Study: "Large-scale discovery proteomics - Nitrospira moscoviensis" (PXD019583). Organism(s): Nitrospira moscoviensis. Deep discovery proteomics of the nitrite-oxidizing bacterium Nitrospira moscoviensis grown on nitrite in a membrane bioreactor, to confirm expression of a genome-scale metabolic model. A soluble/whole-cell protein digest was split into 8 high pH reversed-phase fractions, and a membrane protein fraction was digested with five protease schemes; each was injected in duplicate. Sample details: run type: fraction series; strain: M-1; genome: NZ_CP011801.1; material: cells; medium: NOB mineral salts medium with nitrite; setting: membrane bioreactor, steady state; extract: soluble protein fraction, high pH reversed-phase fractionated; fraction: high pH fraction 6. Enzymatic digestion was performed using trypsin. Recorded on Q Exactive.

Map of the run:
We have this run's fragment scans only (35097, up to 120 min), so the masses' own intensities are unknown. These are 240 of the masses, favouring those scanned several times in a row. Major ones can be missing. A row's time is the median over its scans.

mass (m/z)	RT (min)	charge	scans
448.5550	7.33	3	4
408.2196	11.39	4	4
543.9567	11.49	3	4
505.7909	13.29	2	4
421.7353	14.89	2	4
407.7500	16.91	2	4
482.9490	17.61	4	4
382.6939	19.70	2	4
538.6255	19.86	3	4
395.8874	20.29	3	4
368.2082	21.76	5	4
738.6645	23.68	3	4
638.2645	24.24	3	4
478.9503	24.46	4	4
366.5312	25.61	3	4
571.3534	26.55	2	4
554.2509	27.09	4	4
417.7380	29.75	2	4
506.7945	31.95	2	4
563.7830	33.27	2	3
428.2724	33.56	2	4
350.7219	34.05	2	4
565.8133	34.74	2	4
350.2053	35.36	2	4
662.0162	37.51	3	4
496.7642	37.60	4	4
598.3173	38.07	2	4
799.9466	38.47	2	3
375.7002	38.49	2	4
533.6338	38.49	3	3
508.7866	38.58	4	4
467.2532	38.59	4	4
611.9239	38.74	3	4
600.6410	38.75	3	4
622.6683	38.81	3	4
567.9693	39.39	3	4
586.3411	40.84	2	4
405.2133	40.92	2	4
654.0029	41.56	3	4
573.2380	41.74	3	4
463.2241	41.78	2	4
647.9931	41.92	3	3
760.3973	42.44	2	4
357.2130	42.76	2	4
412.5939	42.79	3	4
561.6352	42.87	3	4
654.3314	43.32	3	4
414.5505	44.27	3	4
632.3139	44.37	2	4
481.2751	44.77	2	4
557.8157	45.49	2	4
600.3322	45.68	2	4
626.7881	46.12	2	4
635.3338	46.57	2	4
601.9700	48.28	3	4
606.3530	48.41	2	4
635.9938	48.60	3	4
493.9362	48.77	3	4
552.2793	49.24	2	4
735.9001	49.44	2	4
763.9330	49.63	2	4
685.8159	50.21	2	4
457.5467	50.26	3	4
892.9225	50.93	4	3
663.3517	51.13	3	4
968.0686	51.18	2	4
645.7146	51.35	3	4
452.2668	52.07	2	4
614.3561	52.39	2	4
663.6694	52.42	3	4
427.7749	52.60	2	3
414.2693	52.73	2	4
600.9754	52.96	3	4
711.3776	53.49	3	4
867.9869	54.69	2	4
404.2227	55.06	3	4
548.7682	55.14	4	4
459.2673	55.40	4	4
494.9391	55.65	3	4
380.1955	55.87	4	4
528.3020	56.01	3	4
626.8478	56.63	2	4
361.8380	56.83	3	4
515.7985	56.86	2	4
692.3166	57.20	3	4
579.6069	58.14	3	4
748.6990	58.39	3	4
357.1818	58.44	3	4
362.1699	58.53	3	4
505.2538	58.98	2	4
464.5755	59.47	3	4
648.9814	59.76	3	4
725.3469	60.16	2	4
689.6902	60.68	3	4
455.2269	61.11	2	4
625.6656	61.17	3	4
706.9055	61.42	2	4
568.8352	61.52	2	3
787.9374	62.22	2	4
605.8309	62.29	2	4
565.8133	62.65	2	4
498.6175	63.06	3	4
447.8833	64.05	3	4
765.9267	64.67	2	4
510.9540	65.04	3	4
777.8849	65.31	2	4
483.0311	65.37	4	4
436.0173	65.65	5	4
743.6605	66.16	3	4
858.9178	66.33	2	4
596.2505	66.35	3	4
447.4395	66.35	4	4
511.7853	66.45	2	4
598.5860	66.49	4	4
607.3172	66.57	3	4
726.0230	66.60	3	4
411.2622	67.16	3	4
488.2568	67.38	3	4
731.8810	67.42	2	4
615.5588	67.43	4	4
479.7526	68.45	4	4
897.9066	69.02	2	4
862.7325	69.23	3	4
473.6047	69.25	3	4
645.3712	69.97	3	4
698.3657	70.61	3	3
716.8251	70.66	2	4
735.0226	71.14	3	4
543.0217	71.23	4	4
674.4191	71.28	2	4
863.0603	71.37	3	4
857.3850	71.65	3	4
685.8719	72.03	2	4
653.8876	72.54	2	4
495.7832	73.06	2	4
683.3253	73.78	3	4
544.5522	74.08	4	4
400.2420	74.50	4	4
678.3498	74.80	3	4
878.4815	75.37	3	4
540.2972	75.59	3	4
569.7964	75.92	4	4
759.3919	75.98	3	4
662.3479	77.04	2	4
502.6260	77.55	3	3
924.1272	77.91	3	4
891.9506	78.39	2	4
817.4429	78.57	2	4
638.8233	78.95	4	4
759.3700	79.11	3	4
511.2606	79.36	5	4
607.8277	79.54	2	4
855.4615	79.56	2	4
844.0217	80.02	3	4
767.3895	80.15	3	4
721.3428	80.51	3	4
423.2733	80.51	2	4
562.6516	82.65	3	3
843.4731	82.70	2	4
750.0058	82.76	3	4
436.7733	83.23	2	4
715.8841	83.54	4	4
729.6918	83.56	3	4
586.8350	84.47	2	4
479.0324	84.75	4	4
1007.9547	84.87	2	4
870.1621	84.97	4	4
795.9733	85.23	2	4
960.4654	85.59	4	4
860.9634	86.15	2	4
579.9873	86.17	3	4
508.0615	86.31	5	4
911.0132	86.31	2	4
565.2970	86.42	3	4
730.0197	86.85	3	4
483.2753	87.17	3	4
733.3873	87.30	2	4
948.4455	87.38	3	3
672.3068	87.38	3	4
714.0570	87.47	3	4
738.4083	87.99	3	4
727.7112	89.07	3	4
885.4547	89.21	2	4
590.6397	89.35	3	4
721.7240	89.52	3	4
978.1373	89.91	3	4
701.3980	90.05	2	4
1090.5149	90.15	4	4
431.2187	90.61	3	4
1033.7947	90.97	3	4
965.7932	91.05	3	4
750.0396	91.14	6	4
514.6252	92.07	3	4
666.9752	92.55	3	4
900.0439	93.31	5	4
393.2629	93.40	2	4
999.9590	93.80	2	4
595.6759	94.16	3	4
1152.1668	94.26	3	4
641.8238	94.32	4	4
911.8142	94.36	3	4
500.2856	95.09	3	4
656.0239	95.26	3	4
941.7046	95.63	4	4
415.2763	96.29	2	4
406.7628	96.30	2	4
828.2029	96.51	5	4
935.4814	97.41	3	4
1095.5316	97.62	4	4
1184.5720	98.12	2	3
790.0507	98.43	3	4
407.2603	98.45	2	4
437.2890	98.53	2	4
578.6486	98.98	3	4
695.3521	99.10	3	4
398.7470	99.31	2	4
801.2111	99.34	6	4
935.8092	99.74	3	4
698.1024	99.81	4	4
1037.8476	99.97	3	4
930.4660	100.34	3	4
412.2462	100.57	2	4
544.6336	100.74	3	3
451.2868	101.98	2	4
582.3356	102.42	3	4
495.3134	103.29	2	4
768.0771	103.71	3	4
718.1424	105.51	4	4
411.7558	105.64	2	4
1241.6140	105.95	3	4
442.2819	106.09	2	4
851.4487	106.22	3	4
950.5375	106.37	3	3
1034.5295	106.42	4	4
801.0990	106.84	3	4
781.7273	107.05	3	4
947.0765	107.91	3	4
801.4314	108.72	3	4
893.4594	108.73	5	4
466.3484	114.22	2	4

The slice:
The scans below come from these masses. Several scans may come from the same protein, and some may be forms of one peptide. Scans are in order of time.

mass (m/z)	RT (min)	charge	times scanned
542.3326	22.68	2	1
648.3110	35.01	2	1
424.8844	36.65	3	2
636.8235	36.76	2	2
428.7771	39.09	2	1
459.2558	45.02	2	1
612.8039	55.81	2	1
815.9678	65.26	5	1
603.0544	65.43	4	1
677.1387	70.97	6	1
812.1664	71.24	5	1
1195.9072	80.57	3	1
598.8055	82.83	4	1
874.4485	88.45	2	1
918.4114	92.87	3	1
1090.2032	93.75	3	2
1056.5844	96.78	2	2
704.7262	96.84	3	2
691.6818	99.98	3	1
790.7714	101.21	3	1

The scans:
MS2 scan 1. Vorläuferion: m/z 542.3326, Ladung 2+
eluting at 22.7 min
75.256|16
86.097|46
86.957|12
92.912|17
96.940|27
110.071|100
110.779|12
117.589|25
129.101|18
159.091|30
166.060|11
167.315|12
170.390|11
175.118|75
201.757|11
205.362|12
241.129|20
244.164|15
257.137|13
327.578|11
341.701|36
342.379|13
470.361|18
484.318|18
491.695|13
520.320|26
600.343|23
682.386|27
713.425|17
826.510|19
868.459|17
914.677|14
Annotated peaks:
86.10	Imm-L/I
175.12	y1
241.13	b2-17
484.32	y4
600.34	b5
713.43	y6
826.51	y7
Candidate: TRLTQPLVR [99%]

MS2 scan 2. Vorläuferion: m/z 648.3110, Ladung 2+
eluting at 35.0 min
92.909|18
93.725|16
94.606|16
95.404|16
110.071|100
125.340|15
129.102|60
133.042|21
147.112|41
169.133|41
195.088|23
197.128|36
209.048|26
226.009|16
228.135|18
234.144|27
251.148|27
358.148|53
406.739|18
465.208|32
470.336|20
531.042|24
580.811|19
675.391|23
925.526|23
Annotated peaks:
110.07	Imm-H
129.10	y1-18
133.04	Imm-C(cam)
147.11	y1
234.14	y2
358.15	b3
465.21	y4
Candidate: YGHLNFVC[Carbamidomethyl]ASK [90%]

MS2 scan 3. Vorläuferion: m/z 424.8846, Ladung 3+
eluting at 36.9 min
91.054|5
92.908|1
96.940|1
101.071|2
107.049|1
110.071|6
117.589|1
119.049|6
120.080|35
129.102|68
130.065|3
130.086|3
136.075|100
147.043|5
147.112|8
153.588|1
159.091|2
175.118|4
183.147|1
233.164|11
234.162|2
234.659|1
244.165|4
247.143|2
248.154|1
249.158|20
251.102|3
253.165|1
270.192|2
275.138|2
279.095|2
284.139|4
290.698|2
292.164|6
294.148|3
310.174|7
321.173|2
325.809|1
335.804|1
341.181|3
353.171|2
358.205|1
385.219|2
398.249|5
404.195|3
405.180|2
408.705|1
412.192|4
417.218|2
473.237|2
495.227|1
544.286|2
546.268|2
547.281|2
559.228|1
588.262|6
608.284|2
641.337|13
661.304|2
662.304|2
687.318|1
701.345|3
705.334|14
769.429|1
Annotated peaks:
101.07	Imm-Q
129.10	y1-18
130.09	y1-17
136.08	Imm-Y
147.11	y1
159.09	Imm-W
249.16	a2
294.15	y2
321.17	y5-64(2+)
353.17	y5(2+)
358.21	y3-64
385.22	y6-64(2+)
404.20	y3-18
405.18	y3-17
408.71	y6-17(2+)
412.19	internal PWQ
417.22	y6(2+)
544.29	y4-64
559.23	internal PWQM[Oxidation]
608.28	y4
641.34	y5-64
705.33	y5
769.43	y6-64
Candidate: YLYKPWQM[Oxidation]K [99%]

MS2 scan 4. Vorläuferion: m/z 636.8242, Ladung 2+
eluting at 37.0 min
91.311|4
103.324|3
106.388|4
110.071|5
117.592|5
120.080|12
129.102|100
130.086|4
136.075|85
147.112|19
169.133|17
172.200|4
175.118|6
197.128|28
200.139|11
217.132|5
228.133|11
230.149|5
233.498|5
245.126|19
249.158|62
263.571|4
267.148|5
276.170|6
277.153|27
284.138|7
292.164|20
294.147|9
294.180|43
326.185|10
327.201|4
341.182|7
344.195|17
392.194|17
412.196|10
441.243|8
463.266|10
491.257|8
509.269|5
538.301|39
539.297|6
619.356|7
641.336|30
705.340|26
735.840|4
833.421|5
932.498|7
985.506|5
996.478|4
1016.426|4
The same neutral mass as scan 3, at another charge and at about the same time. The peaks in common include that scan's y1, y2 and y5.
Annotated peaks:
129.10	y1-18
130.09	y1-17
136.08	Imm-Y
147.11	y1
230.15	y2-64
249.16	a2
277.15	b2
294.15	y2
412.20	internal PWQ
641.34	y5-64
705.34	y5
833.42	y6
932.50	y7-64
996.48	y7
Candidate: YLYKPWQM[Oxidation]K [99%]

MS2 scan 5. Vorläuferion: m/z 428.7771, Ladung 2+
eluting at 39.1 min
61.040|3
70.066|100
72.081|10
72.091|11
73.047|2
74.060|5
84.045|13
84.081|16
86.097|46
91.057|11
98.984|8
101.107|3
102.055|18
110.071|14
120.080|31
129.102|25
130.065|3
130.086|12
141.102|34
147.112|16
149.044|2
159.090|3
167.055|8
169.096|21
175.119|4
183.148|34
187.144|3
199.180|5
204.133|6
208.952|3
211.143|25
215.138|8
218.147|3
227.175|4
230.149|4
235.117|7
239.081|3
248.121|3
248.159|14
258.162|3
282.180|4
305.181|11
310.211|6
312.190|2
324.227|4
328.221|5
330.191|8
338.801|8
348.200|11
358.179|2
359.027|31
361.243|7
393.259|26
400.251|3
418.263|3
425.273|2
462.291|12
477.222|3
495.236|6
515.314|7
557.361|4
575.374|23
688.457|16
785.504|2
Annotated peaks:
70.07	Imm-P
74.06	Imm-T
84.08	Imm-K-17
86.10	Imm-L/I
101.11	Imm-K
129.10	y1-18
130.09	y1-17
141.10	a2
147.11	y1
169.10	b2
183.15	internal PL-28
187.14	internal LT-28
199.18	internal LL-28
211.14	internal PL
215.14	internal LT
227.18	internal LL
230.15	y2-18
248.16	y2
282.18	b3
310.21	internal LLT-18
324.23	internal PLL
328.22	internal LLT
361.24	y3
393.26	y7(2+)
425.27	internal PLLT
462.29	y4
557.36	y5-18
575.37	y5
688.46	y6
785.50	y7
Candidate: APLLTLTK [99%]
Probable co-eluting peptide: HPIM[Oxidation]FEPLTGK/3 at m/z 429.22, with y2 204.13, b2 235.12, y3 305.18, b3 348.20, y4 418.26, b4 495.24, y5 515.31

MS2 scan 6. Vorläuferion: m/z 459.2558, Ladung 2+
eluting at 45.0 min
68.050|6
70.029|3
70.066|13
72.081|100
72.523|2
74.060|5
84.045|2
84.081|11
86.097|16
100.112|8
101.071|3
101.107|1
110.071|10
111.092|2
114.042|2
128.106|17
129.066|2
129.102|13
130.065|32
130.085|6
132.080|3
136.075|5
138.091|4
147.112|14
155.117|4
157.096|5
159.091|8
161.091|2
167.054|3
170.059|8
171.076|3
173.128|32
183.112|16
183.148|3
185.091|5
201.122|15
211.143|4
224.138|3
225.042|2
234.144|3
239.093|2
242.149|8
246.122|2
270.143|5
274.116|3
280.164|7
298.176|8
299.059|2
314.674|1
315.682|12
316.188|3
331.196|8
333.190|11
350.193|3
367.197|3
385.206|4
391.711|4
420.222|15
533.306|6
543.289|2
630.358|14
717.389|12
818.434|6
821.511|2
Annotated peaks:
70.07	Imm-P
72.08	Imm-V
74.06	Imm-T
84.08	Imm-K-17
86.10	Imm-L/I
101.11	Imm-K
129.10	y1-18
130.09	y1-17
147.11	y1
157.10	internal SP-28
159.09	Imm-W
173.13	a2
183.11	b2-18
183.15	internal PL-28
185.09	internal SP
201.12	b2
211.14	internal PL
246.12	internal SW-28
270.14	b3-18
274.12	internal SW
280.16	internal SPL-18
298.18	internal SPL
315.68	y5(2+)
333.19	y2
350.19	y6-18(2+)
367.20	b4-18
385.21	b4
420.22	y3
533.31	y4
630.36	y5
717.39	y6
818.43	y7
Candidate: VTSPLSWK [99%]

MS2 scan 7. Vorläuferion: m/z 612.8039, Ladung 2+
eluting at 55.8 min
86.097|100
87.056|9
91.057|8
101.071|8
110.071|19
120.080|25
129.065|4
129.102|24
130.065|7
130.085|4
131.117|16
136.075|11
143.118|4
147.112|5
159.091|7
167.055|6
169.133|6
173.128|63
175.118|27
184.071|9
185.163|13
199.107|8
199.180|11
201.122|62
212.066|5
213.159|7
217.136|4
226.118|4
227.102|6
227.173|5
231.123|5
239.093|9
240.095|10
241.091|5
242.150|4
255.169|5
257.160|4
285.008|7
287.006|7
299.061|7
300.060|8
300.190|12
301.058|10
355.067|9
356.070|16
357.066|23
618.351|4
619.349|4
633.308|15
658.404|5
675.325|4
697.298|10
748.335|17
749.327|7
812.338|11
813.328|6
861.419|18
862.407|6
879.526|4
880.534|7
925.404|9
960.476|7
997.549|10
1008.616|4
Annotated peaks:
86.10	Imm-L/I
87.06	Imm-N
120.08	Imm-F
173.13	a2
175.12	y1
185.16	internal LV-28
201.12	b2
213.16	internal LV
300.19	b3
633.31	y5-64
697.30	y5
748.34	y6-64
812.34	y6
861.42	y7-64
925.40	y7
Candidate: SLVLDFNM[Oxidation]NR [99%]

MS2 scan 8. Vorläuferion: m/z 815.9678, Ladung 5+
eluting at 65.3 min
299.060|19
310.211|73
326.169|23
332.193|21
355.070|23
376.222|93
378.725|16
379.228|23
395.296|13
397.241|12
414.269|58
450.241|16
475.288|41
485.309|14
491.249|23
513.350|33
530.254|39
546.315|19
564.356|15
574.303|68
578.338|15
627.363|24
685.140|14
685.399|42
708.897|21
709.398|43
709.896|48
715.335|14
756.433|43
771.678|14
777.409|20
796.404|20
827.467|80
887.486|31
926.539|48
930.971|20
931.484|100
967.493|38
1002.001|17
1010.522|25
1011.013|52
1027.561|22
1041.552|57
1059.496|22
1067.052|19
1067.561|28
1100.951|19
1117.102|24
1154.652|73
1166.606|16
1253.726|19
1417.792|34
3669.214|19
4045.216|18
Annotated peaks:
332.19	y3
450.24	b8(2+)
530.25	b9(2+)
546.32	a5
574.30	b5
771.68	b20(3+)
887.49	y9
1002.00	y18(2+)
1059.50	b9
Candidate: HLSVHPLDC[Carbamidomethyl]PVC[Carbamidomethyl]DADGHC[Carbamidomethyl]ELQDM[Oxidation]AFQHGVTNLANAK isolated at M+3 [55%]

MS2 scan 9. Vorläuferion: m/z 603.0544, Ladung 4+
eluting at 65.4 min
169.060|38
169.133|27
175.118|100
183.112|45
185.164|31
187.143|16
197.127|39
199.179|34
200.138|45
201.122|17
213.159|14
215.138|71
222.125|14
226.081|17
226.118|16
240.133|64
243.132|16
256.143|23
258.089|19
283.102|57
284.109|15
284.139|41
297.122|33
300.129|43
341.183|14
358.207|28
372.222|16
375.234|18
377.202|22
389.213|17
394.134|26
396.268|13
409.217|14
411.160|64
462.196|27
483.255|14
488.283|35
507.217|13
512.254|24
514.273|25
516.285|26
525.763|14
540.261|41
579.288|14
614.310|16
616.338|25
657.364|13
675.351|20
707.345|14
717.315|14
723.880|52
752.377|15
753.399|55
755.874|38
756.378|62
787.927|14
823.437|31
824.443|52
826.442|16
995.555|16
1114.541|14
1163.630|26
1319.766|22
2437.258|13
Annotated peaks:
169.06	b2-18
175.12	y1
283.10	b3-18
300.13	internal GNQ
377.20	y6(2+)
389.21	y3
411.16	b4-18
488.28	y4
614.31	y10(2+)
616.34	y5
675.35	y11-64(2+)
707.35	y11(2+)
723.88	y12-64(2+)
753.40	y6
755.87	y12(2+)
756.38	y12(2+) isotope
1114.54	y9
Candidate: EGNQLVEKPWLDVM[Oxidation]HQVVDR isolated at M+1 [90%]

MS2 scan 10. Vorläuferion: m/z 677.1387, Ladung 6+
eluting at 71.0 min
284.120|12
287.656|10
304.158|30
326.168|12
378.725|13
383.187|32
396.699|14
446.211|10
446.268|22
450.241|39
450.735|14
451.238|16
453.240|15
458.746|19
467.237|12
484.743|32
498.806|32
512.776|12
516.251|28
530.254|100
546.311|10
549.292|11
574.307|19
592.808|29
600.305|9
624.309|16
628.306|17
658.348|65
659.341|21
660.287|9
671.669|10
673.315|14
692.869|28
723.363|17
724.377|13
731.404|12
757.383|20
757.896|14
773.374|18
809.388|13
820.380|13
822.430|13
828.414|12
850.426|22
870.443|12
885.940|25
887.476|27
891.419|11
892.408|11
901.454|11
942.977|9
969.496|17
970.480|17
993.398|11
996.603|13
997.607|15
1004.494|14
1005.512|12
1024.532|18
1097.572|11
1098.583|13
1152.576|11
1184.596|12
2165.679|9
Annotated peaks:
287.66	b5(2+)
450.24	b8(2+)
512.78	y10(2+)
530.25	b9(2+)
546.31	a5
574.31	b5
628.31	b11(2+)
731.40	y7
887.48	y9
1024.53	y10
Candidate: HLSVHPLDC[Carbamidomethyl]PVC[Carbamidomethyl]DADGHC[Carbamidomethyl]ELQDMAFQHGVTNLANAK isolated at M+1 [40%]; else HLSVHPLDC[Carbamidomethyl]PVC[Carbamidomethyl]DADGHC[Carbamidomethyl]ELQDMAFQ[Deamidated]HGVTNLANAK [15%]
Either deamidation, or the instrument picked a heavier isotope.

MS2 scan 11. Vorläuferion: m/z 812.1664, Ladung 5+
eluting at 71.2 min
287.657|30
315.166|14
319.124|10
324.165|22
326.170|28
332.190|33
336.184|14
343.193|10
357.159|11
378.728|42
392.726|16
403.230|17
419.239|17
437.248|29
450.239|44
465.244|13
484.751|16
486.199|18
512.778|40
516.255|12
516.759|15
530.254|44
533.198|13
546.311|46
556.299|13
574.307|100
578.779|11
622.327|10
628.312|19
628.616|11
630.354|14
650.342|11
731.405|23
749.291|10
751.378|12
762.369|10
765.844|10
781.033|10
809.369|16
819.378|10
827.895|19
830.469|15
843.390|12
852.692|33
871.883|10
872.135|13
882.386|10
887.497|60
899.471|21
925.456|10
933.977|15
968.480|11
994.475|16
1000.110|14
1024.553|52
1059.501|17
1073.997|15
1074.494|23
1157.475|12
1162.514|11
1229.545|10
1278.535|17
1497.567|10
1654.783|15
Annotated peaks:
287.66	b5(2+)
315.17	y3-17
324.17	internal SVH
326.17	internal PLD
332.19	y3
336.18	b6(2+)
357.16	internal C[Carbamidomethyl]PV
392.73	b7(2+)
403.23	y4
419.24	b4-18
437.25	b4
450.24	b8(2+)
486.20	internal PLDC[Carbamidomethyl]
512.78	y10(2+)
530.25	b9(2+)
546.31	a5
556.30	b5-18
574.31	b5
578.78	b10(2+)
628.31	b11(2+)
630.35	y6
650.34	y12(2+)
731.41	y7
751.38	y14(2+)
765.84	b13(2+)
781.03	y21(3+)
819.38	y22(3+)
830.47	y8
852.69	b22(3+)
887.50	y9
899.47	b8
1000.11	y27(3+)
1024.55	y10
1059.50	b9
1074.00	y19(2+)
1074.49	y19(2+) isotope
1162.51	y21-17(2+)
1278.54	b22(2+)
Candidate: HLSVHPLDC[Carbamidomethyl]PVC[Carbamidomethyl]DADGHC[Carbamidomethyl]ELQDMAFQHGVTNLANAK [99%]

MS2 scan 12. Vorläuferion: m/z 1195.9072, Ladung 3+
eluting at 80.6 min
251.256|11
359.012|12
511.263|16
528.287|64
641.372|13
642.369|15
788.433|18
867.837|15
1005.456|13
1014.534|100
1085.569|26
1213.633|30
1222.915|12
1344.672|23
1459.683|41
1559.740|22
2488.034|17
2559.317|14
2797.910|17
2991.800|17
Annotated peaks:
511.26	y5-17
528.29	y5
641.37	y6
642.37	y6 isotope
788.43	y7
1005.46	b20-17(2+)
1014.53	y9
1085.57	y10
1213.63	y12
1344.67	y13
1459.68	y14
Candidate: LGKPGC[Carbamidomethyl]GVNTLTEEANEQGAVDMGAAPEFLPGQAR isolated at M+1 [55%]

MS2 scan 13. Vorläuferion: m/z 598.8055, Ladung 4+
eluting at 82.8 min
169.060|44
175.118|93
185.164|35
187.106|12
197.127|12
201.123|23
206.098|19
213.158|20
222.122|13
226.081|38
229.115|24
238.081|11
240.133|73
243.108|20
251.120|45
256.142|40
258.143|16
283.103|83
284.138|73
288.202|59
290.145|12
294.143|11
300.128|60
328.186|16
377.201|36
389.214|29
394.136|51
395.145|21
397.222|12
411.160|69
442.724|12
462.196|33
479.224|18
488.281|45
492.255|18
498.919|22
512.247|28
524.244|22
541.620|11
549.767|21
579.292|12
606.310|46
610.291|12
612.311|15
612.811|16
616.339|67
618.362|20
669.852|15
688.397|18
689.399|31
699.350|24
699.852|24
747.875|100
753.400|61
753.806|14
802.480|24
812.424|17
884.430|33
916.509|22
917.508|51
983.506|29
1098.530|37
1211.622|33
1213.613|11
Annotated peaks:
169.06	b2-18
175.12	y1
185.16	internal LV-28
201.12	internal VE-28
213.16	internal LV
229.12	internal VE
240.13	internal EK-18
243.11	internal NQ
256.14	internal PW-28
258.14	internal EK
283.10	b3-18
284.14	internal PW
290.15	y2
300.13	internal GNQ
328.19	internal LDV
377.20	y6(2+)
389.21	y3
397.22	internal PWL
411.16	b4-18
442.72	y7(2+)
488.28	y4
492.26	y8(2+)
498.92	y12(3+)
512.25	internal PWLD
524.24	b5-18
541.62	y13(3+)
549.77	y9(2+)
606.31	y10(2+)
616.34	y5
699.35	y11(2+)
699.85	y11(2+) isotope
747.88	y12(2+)
753.40	y6
884.43	y7
983.51	y8
1098.53	y9
1211.62	y10
Candidate: EGNQLVEKPWLDVMHQVVDR [99%]

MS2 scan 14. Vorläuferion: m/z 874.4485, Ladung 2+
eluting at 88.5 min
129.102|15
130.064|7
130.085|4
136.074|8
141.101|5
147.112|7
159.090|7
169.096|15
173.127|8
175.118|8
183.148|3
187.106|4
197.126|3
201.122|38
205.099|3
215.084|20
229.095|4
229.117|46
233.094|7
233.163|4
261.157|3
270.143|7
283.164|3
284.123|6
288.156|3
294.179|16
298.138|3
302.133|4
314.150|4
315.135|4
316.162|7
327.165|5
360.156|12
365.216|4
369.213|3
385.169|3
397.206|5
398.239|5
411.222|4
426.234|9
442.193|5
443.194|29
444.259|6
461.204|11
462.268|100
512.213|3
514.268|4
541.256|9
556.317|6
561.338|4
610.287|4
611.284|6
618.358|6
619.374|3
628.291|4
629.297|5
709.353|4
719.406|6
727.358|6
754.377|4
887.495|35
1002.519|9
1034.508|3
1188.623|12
Annotated peaks:
129.10	y1-18
130.09	y1-17
141.10	internal PA-28
147.11	y1
169.10	internal PA
187.11	internal VS
197.13	internal VP
201.12	a2
205.10	internal MT-28
215.08	internal MT-18
229.12	b2
233.09	internal MT
270.14	internal PAT
284.12	internal DPA
288.16	internal TVS
294.18	y2
302.13	internal SVD
316.16	internal PAF
327.17	internal PATG
360.16	b3
365.22	y3
385.17	internal DPAT
426.23	internal PATGV
443.19	b4-18
444.26	y4-18
461.20	b4
462.27	y4
561.34	y5
618.36	y6
629.30	b6-18
719.41	y7
887.50	y9
1002.52	y10
1188.62	y12
Candidate: DLMTVSVDPATGVPAFK [99%]

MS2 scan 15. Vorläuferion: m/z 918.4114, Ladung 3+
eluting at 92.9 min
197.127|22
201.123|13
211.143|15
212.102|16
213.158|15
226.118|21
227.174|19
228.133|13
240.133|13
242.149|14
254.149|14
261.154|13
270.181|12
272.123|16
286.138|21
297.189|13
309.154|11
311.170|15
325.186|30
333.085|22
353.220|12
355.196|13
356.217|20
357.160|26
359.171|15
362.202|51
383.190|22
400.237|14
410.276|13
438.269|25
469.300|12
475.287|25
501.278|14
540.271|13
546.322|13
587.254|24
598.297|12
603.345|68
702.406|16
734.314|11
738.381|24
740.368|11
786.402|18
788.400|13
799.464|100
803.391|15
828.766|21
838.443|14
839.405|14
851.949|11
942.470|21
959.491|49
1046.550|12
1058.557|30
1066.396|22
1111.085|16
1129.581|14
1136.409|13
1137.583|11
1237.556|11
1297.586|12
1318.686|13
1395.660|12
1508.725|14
Annotated peaks:
228.13	internal VGA
242.15	internal GAI
254.15	internal PVG
261.15	y2
286.14	b3
325.19	internal PVGA
333.09	internal C[Carbamidomethyl]GD
355.20	a4
357.16	internal VC[Carbamidomethyl]P
362.20	y3
383.19	b4
400.24	y8(2+)
438.27	internal PVGAI
475.29	y4
546.32	y5
603.35	y6
702.41	y7
734.31	internal PLSC[Carbamidomethyl]EF
799.46	y8
942.47	y9-17
959.49	y9
1058.56	y10
Candidate: GDLPLSC[Carbamidomethyl]EFC[Carbamidomethyl]GDC[Carbamidomethyl]LAVC[Carbamidomethyl]PVGAITNK [90%]

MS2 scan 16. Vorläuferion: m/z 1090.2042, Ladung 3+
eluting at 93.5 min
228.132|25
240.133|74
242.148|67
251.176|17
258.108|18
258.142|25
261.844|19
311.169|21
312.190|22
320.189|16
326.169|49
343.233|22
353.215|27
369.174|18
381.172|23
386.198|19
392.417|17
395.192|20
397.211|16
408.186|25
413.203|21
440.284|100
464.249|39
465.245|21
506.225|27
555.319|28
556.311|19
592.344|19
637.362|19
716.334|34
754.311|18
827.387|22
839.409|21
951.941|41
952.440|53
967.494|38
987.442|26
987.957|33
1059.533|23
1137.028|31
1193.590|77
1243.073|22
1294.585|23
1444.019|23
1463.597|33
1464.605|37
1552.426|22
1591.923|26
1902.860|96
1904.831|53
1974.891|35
Annotated peaks:
240.13	b3-18
258.14	b3
326.17	internal PDL
343.23	y3
369.17	b4-17
386.20	b4
413.20	internal PDLS
440.28	y4
556.31	b6
637.36	b7-18
754.31	internal PEHFNE
951.94	y16(2+)
952.44	y16(2+) isotope
967.49	y8
987.44	y17(2+)
1137.03	y20(2+)
1193.59	y10
1243.07	y22(2+)
1902.86	y16
Candidate: GSLQLGVQPDLSVAPGTC[Carbamidomethyl]FFPEHFNEPPVK isolated at M+1 [90%]

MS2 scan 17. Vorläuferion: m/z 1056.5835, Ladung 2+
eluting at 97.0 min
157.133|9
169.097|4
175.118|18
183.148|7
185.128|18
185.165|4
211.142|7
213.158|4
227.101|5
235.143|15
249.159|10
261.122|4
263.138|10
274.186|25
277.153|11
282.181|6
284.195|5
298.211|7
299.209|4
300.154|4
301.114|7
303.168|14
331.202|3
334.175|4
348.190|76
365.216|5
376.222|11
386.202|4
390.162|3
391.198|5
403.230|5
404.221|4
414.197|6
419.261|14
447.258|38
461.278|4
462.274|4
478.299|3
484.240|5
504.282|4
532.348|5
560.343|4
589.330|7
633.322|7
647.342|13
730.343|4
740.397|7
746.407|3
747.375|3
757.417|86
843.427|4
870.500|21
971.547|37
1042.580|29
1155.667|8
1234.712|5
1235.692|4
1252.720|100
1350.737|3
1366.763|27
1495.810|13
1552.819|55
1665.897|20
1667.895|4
Annotated peaks:
157.13	a2
169.10	internal PA
175.12	y1
183.15	internal PL-28
185.13	b2
185.17	internal VI-28
211.14	internal PL
213.16	internal VI
235.14	internal YV-28
249.16	internal LY-28
263.14	internal YV
274.19	y2
277.15	internal LY
282.18	internal PLA
300.15	internal IGE
301.11	internal GEN
348.19	b3
376.22	internal LYV
386.20	y3-17
403.23	y3
414.20	internal IGEN
419.26	a4
447.26	b4
484.24	internal PASVE
532.35	a5
560.34	b5
589.33	y5
740.40	y7-17
746.41	b7
757.42	y7
843.43	b8-17
870.50	y8
971.55	y9
1042.58	y10
1155.67	y11
1234.71	y12-18
1235.69	y12-17
1252.72	y12
1366.76	y13
1495.81	y14
1552.82	y15
1665.90	y16
Candidate: ALYVIGENPLATLPASVEVR [99%]

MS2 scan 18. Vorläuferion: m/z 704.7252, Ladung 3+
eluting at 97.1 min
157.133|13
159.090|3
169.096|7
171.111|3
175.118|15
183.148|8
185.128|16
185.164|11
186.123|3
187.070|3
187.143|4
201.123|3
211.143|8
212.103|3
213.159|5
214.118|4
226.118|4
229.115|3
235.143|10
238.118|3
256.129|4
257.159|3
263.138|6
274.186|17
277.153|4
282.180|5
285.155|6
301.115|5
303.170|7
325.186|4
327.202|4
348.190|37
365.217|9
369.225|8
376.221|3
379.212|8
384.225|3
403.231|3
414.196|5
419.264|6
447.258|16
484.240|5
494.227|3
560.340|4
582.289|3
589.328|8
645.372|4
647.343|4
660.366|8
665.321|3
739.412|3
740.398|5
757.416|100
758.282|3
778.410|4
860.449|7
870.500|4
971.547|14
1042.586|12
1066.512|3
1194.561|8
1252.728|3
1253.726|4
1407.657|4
The same neutral mass as scan 17, in a different charge state and at about the same time. Recurring here: that scan's y2, y3, y5, y7, y8, y9, y10 and y12.
Annotated peaks:
157.13	a2
169.10	internal PA
171.11	internal IG
175.12	y1
183.15	internal PL-28
185.13	b2
185.16	internal VI-28
187.07	internal GE
201.12	internal VE-28
211.14	internal PL
212.10	internal NP
213.16	internal VI
229.12	internal VE
235.14	internal YV-28
238.12	internal PAS-18
256.13	internal PAS
257.16	y2-17
263.14	internal YV
274.19	y2
277.15	internal LY
282.18	internal PLA
301.12	internal GEN
325.19	internal NPL
348.19	b3
376.22	internal LYV
379.21	y7(2+)
403.23	y3
414.20	internal IGEN
419.26	a4
447.26	b4
484.24	internal PASVE
560.34	b5
589.33	y5
660.37	y6
739.41	y7-18
757.42	y7
860.45	b8
870.50	y8
971.55	y9
1042.59	y10
1252.73	y12
1253.73	y12 isotope
Candidate: ALYVIGENPLATLPASVEVR [99%]

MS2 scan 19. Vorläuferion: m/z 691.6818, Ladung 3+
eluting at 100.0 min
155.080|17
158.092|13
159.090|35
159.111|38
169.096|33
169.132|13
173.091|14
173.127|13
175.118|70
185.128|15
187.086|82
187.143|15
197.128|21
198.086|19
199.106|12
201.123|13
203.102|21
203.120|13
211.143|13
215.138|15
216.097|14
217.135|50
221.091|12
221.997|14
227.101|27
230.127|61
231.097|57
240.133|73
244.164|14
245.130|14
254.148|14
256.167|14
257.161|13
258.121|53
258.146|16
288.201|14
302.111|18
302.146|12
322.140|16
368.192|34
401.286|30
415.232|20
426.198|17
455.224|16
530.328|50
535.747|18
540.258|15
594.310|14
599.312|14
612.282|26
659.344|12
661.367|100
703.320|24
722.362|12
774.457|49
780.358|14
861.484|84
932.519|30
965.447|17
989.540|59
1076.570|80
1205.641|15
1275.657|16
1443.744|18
Annotated peaks:
158.09	y1-17
159.09	Imm-W
169.10	internal PA
173.13	internal SL-28
175.12	y1
198.09	internal QS-18
201.12	internal SL
211.14	internal LP
216.10	internal QS
217.14	internal LM-28
230.13	a2
240.13	internal PAA
245.13	internal LM
258.12	b2
258.15	internal GSL
288.20	y2
302.11	internal WD
368.19	internal PAAQ
401.29	y3
455.22	internal PAAQS
530.33	y4
594.31	y11-17(2+)
612.28	b6-18
661.37	y5
774.46	y6
780.36	b8-18
861.48	y7
932.52	y8
989.54	y9
1076.57	y10
1275.66	y12
1443.74	y14
Candidate: AWDGSLPAAQSGASLMEILR [99%]

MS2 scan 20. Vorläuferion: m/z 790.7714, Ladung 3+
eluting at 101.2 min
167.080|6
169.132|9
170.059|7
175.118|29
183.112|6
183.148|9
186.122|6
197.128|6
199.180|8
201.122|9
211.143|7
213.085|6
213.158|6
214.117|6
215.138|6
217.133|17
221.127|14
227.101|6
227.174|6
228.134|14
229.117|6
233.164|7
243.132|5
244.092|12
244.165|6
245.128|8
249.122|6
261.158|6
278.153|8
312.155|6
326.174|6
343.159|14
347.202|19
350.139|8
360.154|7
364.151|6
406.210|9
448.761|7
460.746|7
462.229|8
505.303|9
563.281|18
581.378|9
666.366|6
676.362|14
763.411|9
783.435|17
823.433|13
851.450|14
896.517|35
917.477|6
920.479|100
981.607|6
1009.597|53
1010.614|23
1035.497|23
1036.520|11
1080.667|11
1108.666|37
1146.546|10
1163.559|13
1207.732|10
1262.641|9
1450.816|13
Annotated peaks:
175.12	y1
197.13	internal LT-18
199.18	internal LL-28
213.09	internal DP
213.16	internal LV
215.14	internal LT
217.13	internal PF-28
227.17	internal LL
228.13	internal VQ
233.16	internal FL-28
243.13	internal LE
244.09	internal QD
245.13	internal PF
261.16	internal FL
343.16	internal VQD
347.20	y3
360.15	internal DPF
448.76	b8(2+)
460.75	y8(2+)
462.23	y4
505.30	b9(2+)
563.28	y5
676.36	y6
783.44	b7
823.43	y7
896.52	b8
920.48	y8
981.61	a9
1009.60	b9
1035.50	y9
1080.67	a10
1108.67	b10
1146.55	y10-17
1163.56	y10
1207.73	b11
1262.64	y11
1450.82	b13
Candidate: AALERLELLVVQDPFLTDTAR [99%]

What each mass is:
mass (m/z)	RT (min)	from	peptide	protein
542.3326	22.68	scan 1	TRLTQPLVR	Putative NADH-quinone oxidoreductase, subunit G (A0A0K2G6N0)
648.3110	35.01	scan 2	YGHLNFVC[Carbamidomethyl]ASK	Putative NADH-quinone oxidoreductase, subunit G (A0A0K2G6N0)
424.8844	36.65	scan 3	YLYKPWQM[Oxidation]K	Putative NADH-quinone oxidoreductase, subunit G (A0A0K2G6N0)
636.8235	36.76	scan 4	YLYKPWQM[Oxidation]K	Putative NADH-quinone oxidoreductase, subunit G (A0A0K2G6N0)
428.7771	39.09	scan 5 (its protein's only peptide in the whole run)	APLLTLTK	queC (rests on one peptide)
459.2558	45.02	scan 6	VTSPLSWK	Putative NADH-quinone oxidoreductase, subunit G (A0A0K2G6N0)
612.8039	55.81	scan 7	SLVLDFNM[Oxidation]NR	Putative NADH-quinone oxidoreductase, subunit G (A0A0K2G6N0)
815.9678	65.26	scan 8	HLSVHPLDC[Carbamidomethyl]PVC[Carbamidomethyl]DADGHC[Carbamidomethyl]ELQDM[Oxidation]AFQHGVTNLANAK isolated at M+3 (uncertain)	Putative NADH-quinone oxidoreductase, subunit G (A0A0K2G6N0), if the peptide is right
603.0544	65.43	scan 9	EGNQLVEKPWLDVM[Oxidation]HQVVDR isolated at M+1	Putative NADH-quinone oxidoreductase, subunit G (A0A0K2G6N0)
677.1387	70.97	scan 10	HLSVHPLDC[Carbamidomethyl]PVC[Carbamidomethyl]DADGHC[Carbamidomethyl]ELQDMAFQHGVTNLANAK isolated at M+1 (only a guess)	Putative NADH-quinone oxidoreductase, subunit G (A0A0K2G6N0), if the peptide is right
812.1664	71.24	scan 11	HLSVHPLDC[Carbamidomethyl]PVC[Carbamidomethyl]DADGHC[Carbamidomethyl]ELQDMAFQHGVTNLANAK	Putative NADH-quinone oxidoreductase, subunit G (A0A0K2G6N0)
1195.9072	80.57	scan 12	LGKPGC[Carbamidomethyl]GVNTLTEEANEQGAVDMGAAPEFLPGQAR isolated at M+1 (uncertain)	Putative NADH-quinone oxidoreductase, subunit G (A0A0K2G6N0), if the peptide is right
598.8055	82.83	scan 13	EGNQLVEKPWLDVMHQVVDR	Putative NADH-quinone oxidoreductase, subunit G (A0A0K2G6N0)
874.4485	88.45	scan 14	DLMTVSVDPATGVPAFK	Putative NADH-quinone oxidoreductase, subunit G (A0A0K2G6N0)
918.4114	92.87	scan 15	GDLPLSC[Carbamidomethyl]EFC[Carbamidomethyl]GDC[Carbamidomethyl]LAVC[Carbamidomethyl]PVGAITNK	Putative NADH-quinone oxidoreductase, subunit G (A0A0K2G6N0)
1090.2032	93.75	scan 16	GSLQLGVQPDLSVAPGTC[Carbamidomethyl]FFPEHFNEPPVK isolated at M+1	Putative NADH-quinone oxidoreductase, subunit G (A0A0K2G6N0)
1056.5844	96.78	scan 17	ALYVIGENPLATLPASVEVR	Putative NADH-quinone oxidoreductase, subunit G (A0A0K2G6N0)
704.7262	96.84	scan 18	ALYVIGENPLATLPASVEVR	Putative NADH-quinone oxidoreductase, subunit G (A0A0K2G6N0)
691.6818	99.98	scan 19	AWDGSLPAAQSGASLMEILR	Putative NADH-quinone oxidoreductase, subunit G (A0A0K2G6N0)
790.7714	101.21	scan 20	AALERLELLVVQDPFLTDTAR	Putative NADH-quinone oxidoreductase, subunit G (A0A0K2G6N0)

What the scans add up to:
- Scans 1, 2, 3, 4, 6, 7, 9, 11, 13, 14, 15, 16, 17, 18, 19 and 20: 13 peptides of Putative NADH-quinone oxidoreductase, subunit G (NITMOv2_0163, A0A0K2G6N0). These scans cover residues 104-139, 149-158, 193-217, 221-229, 256-263, 294-322, 370-380, 601-620, 629-669 and 842-888 of its 901 residues. Scans 8, 10 and 12 may belong here too.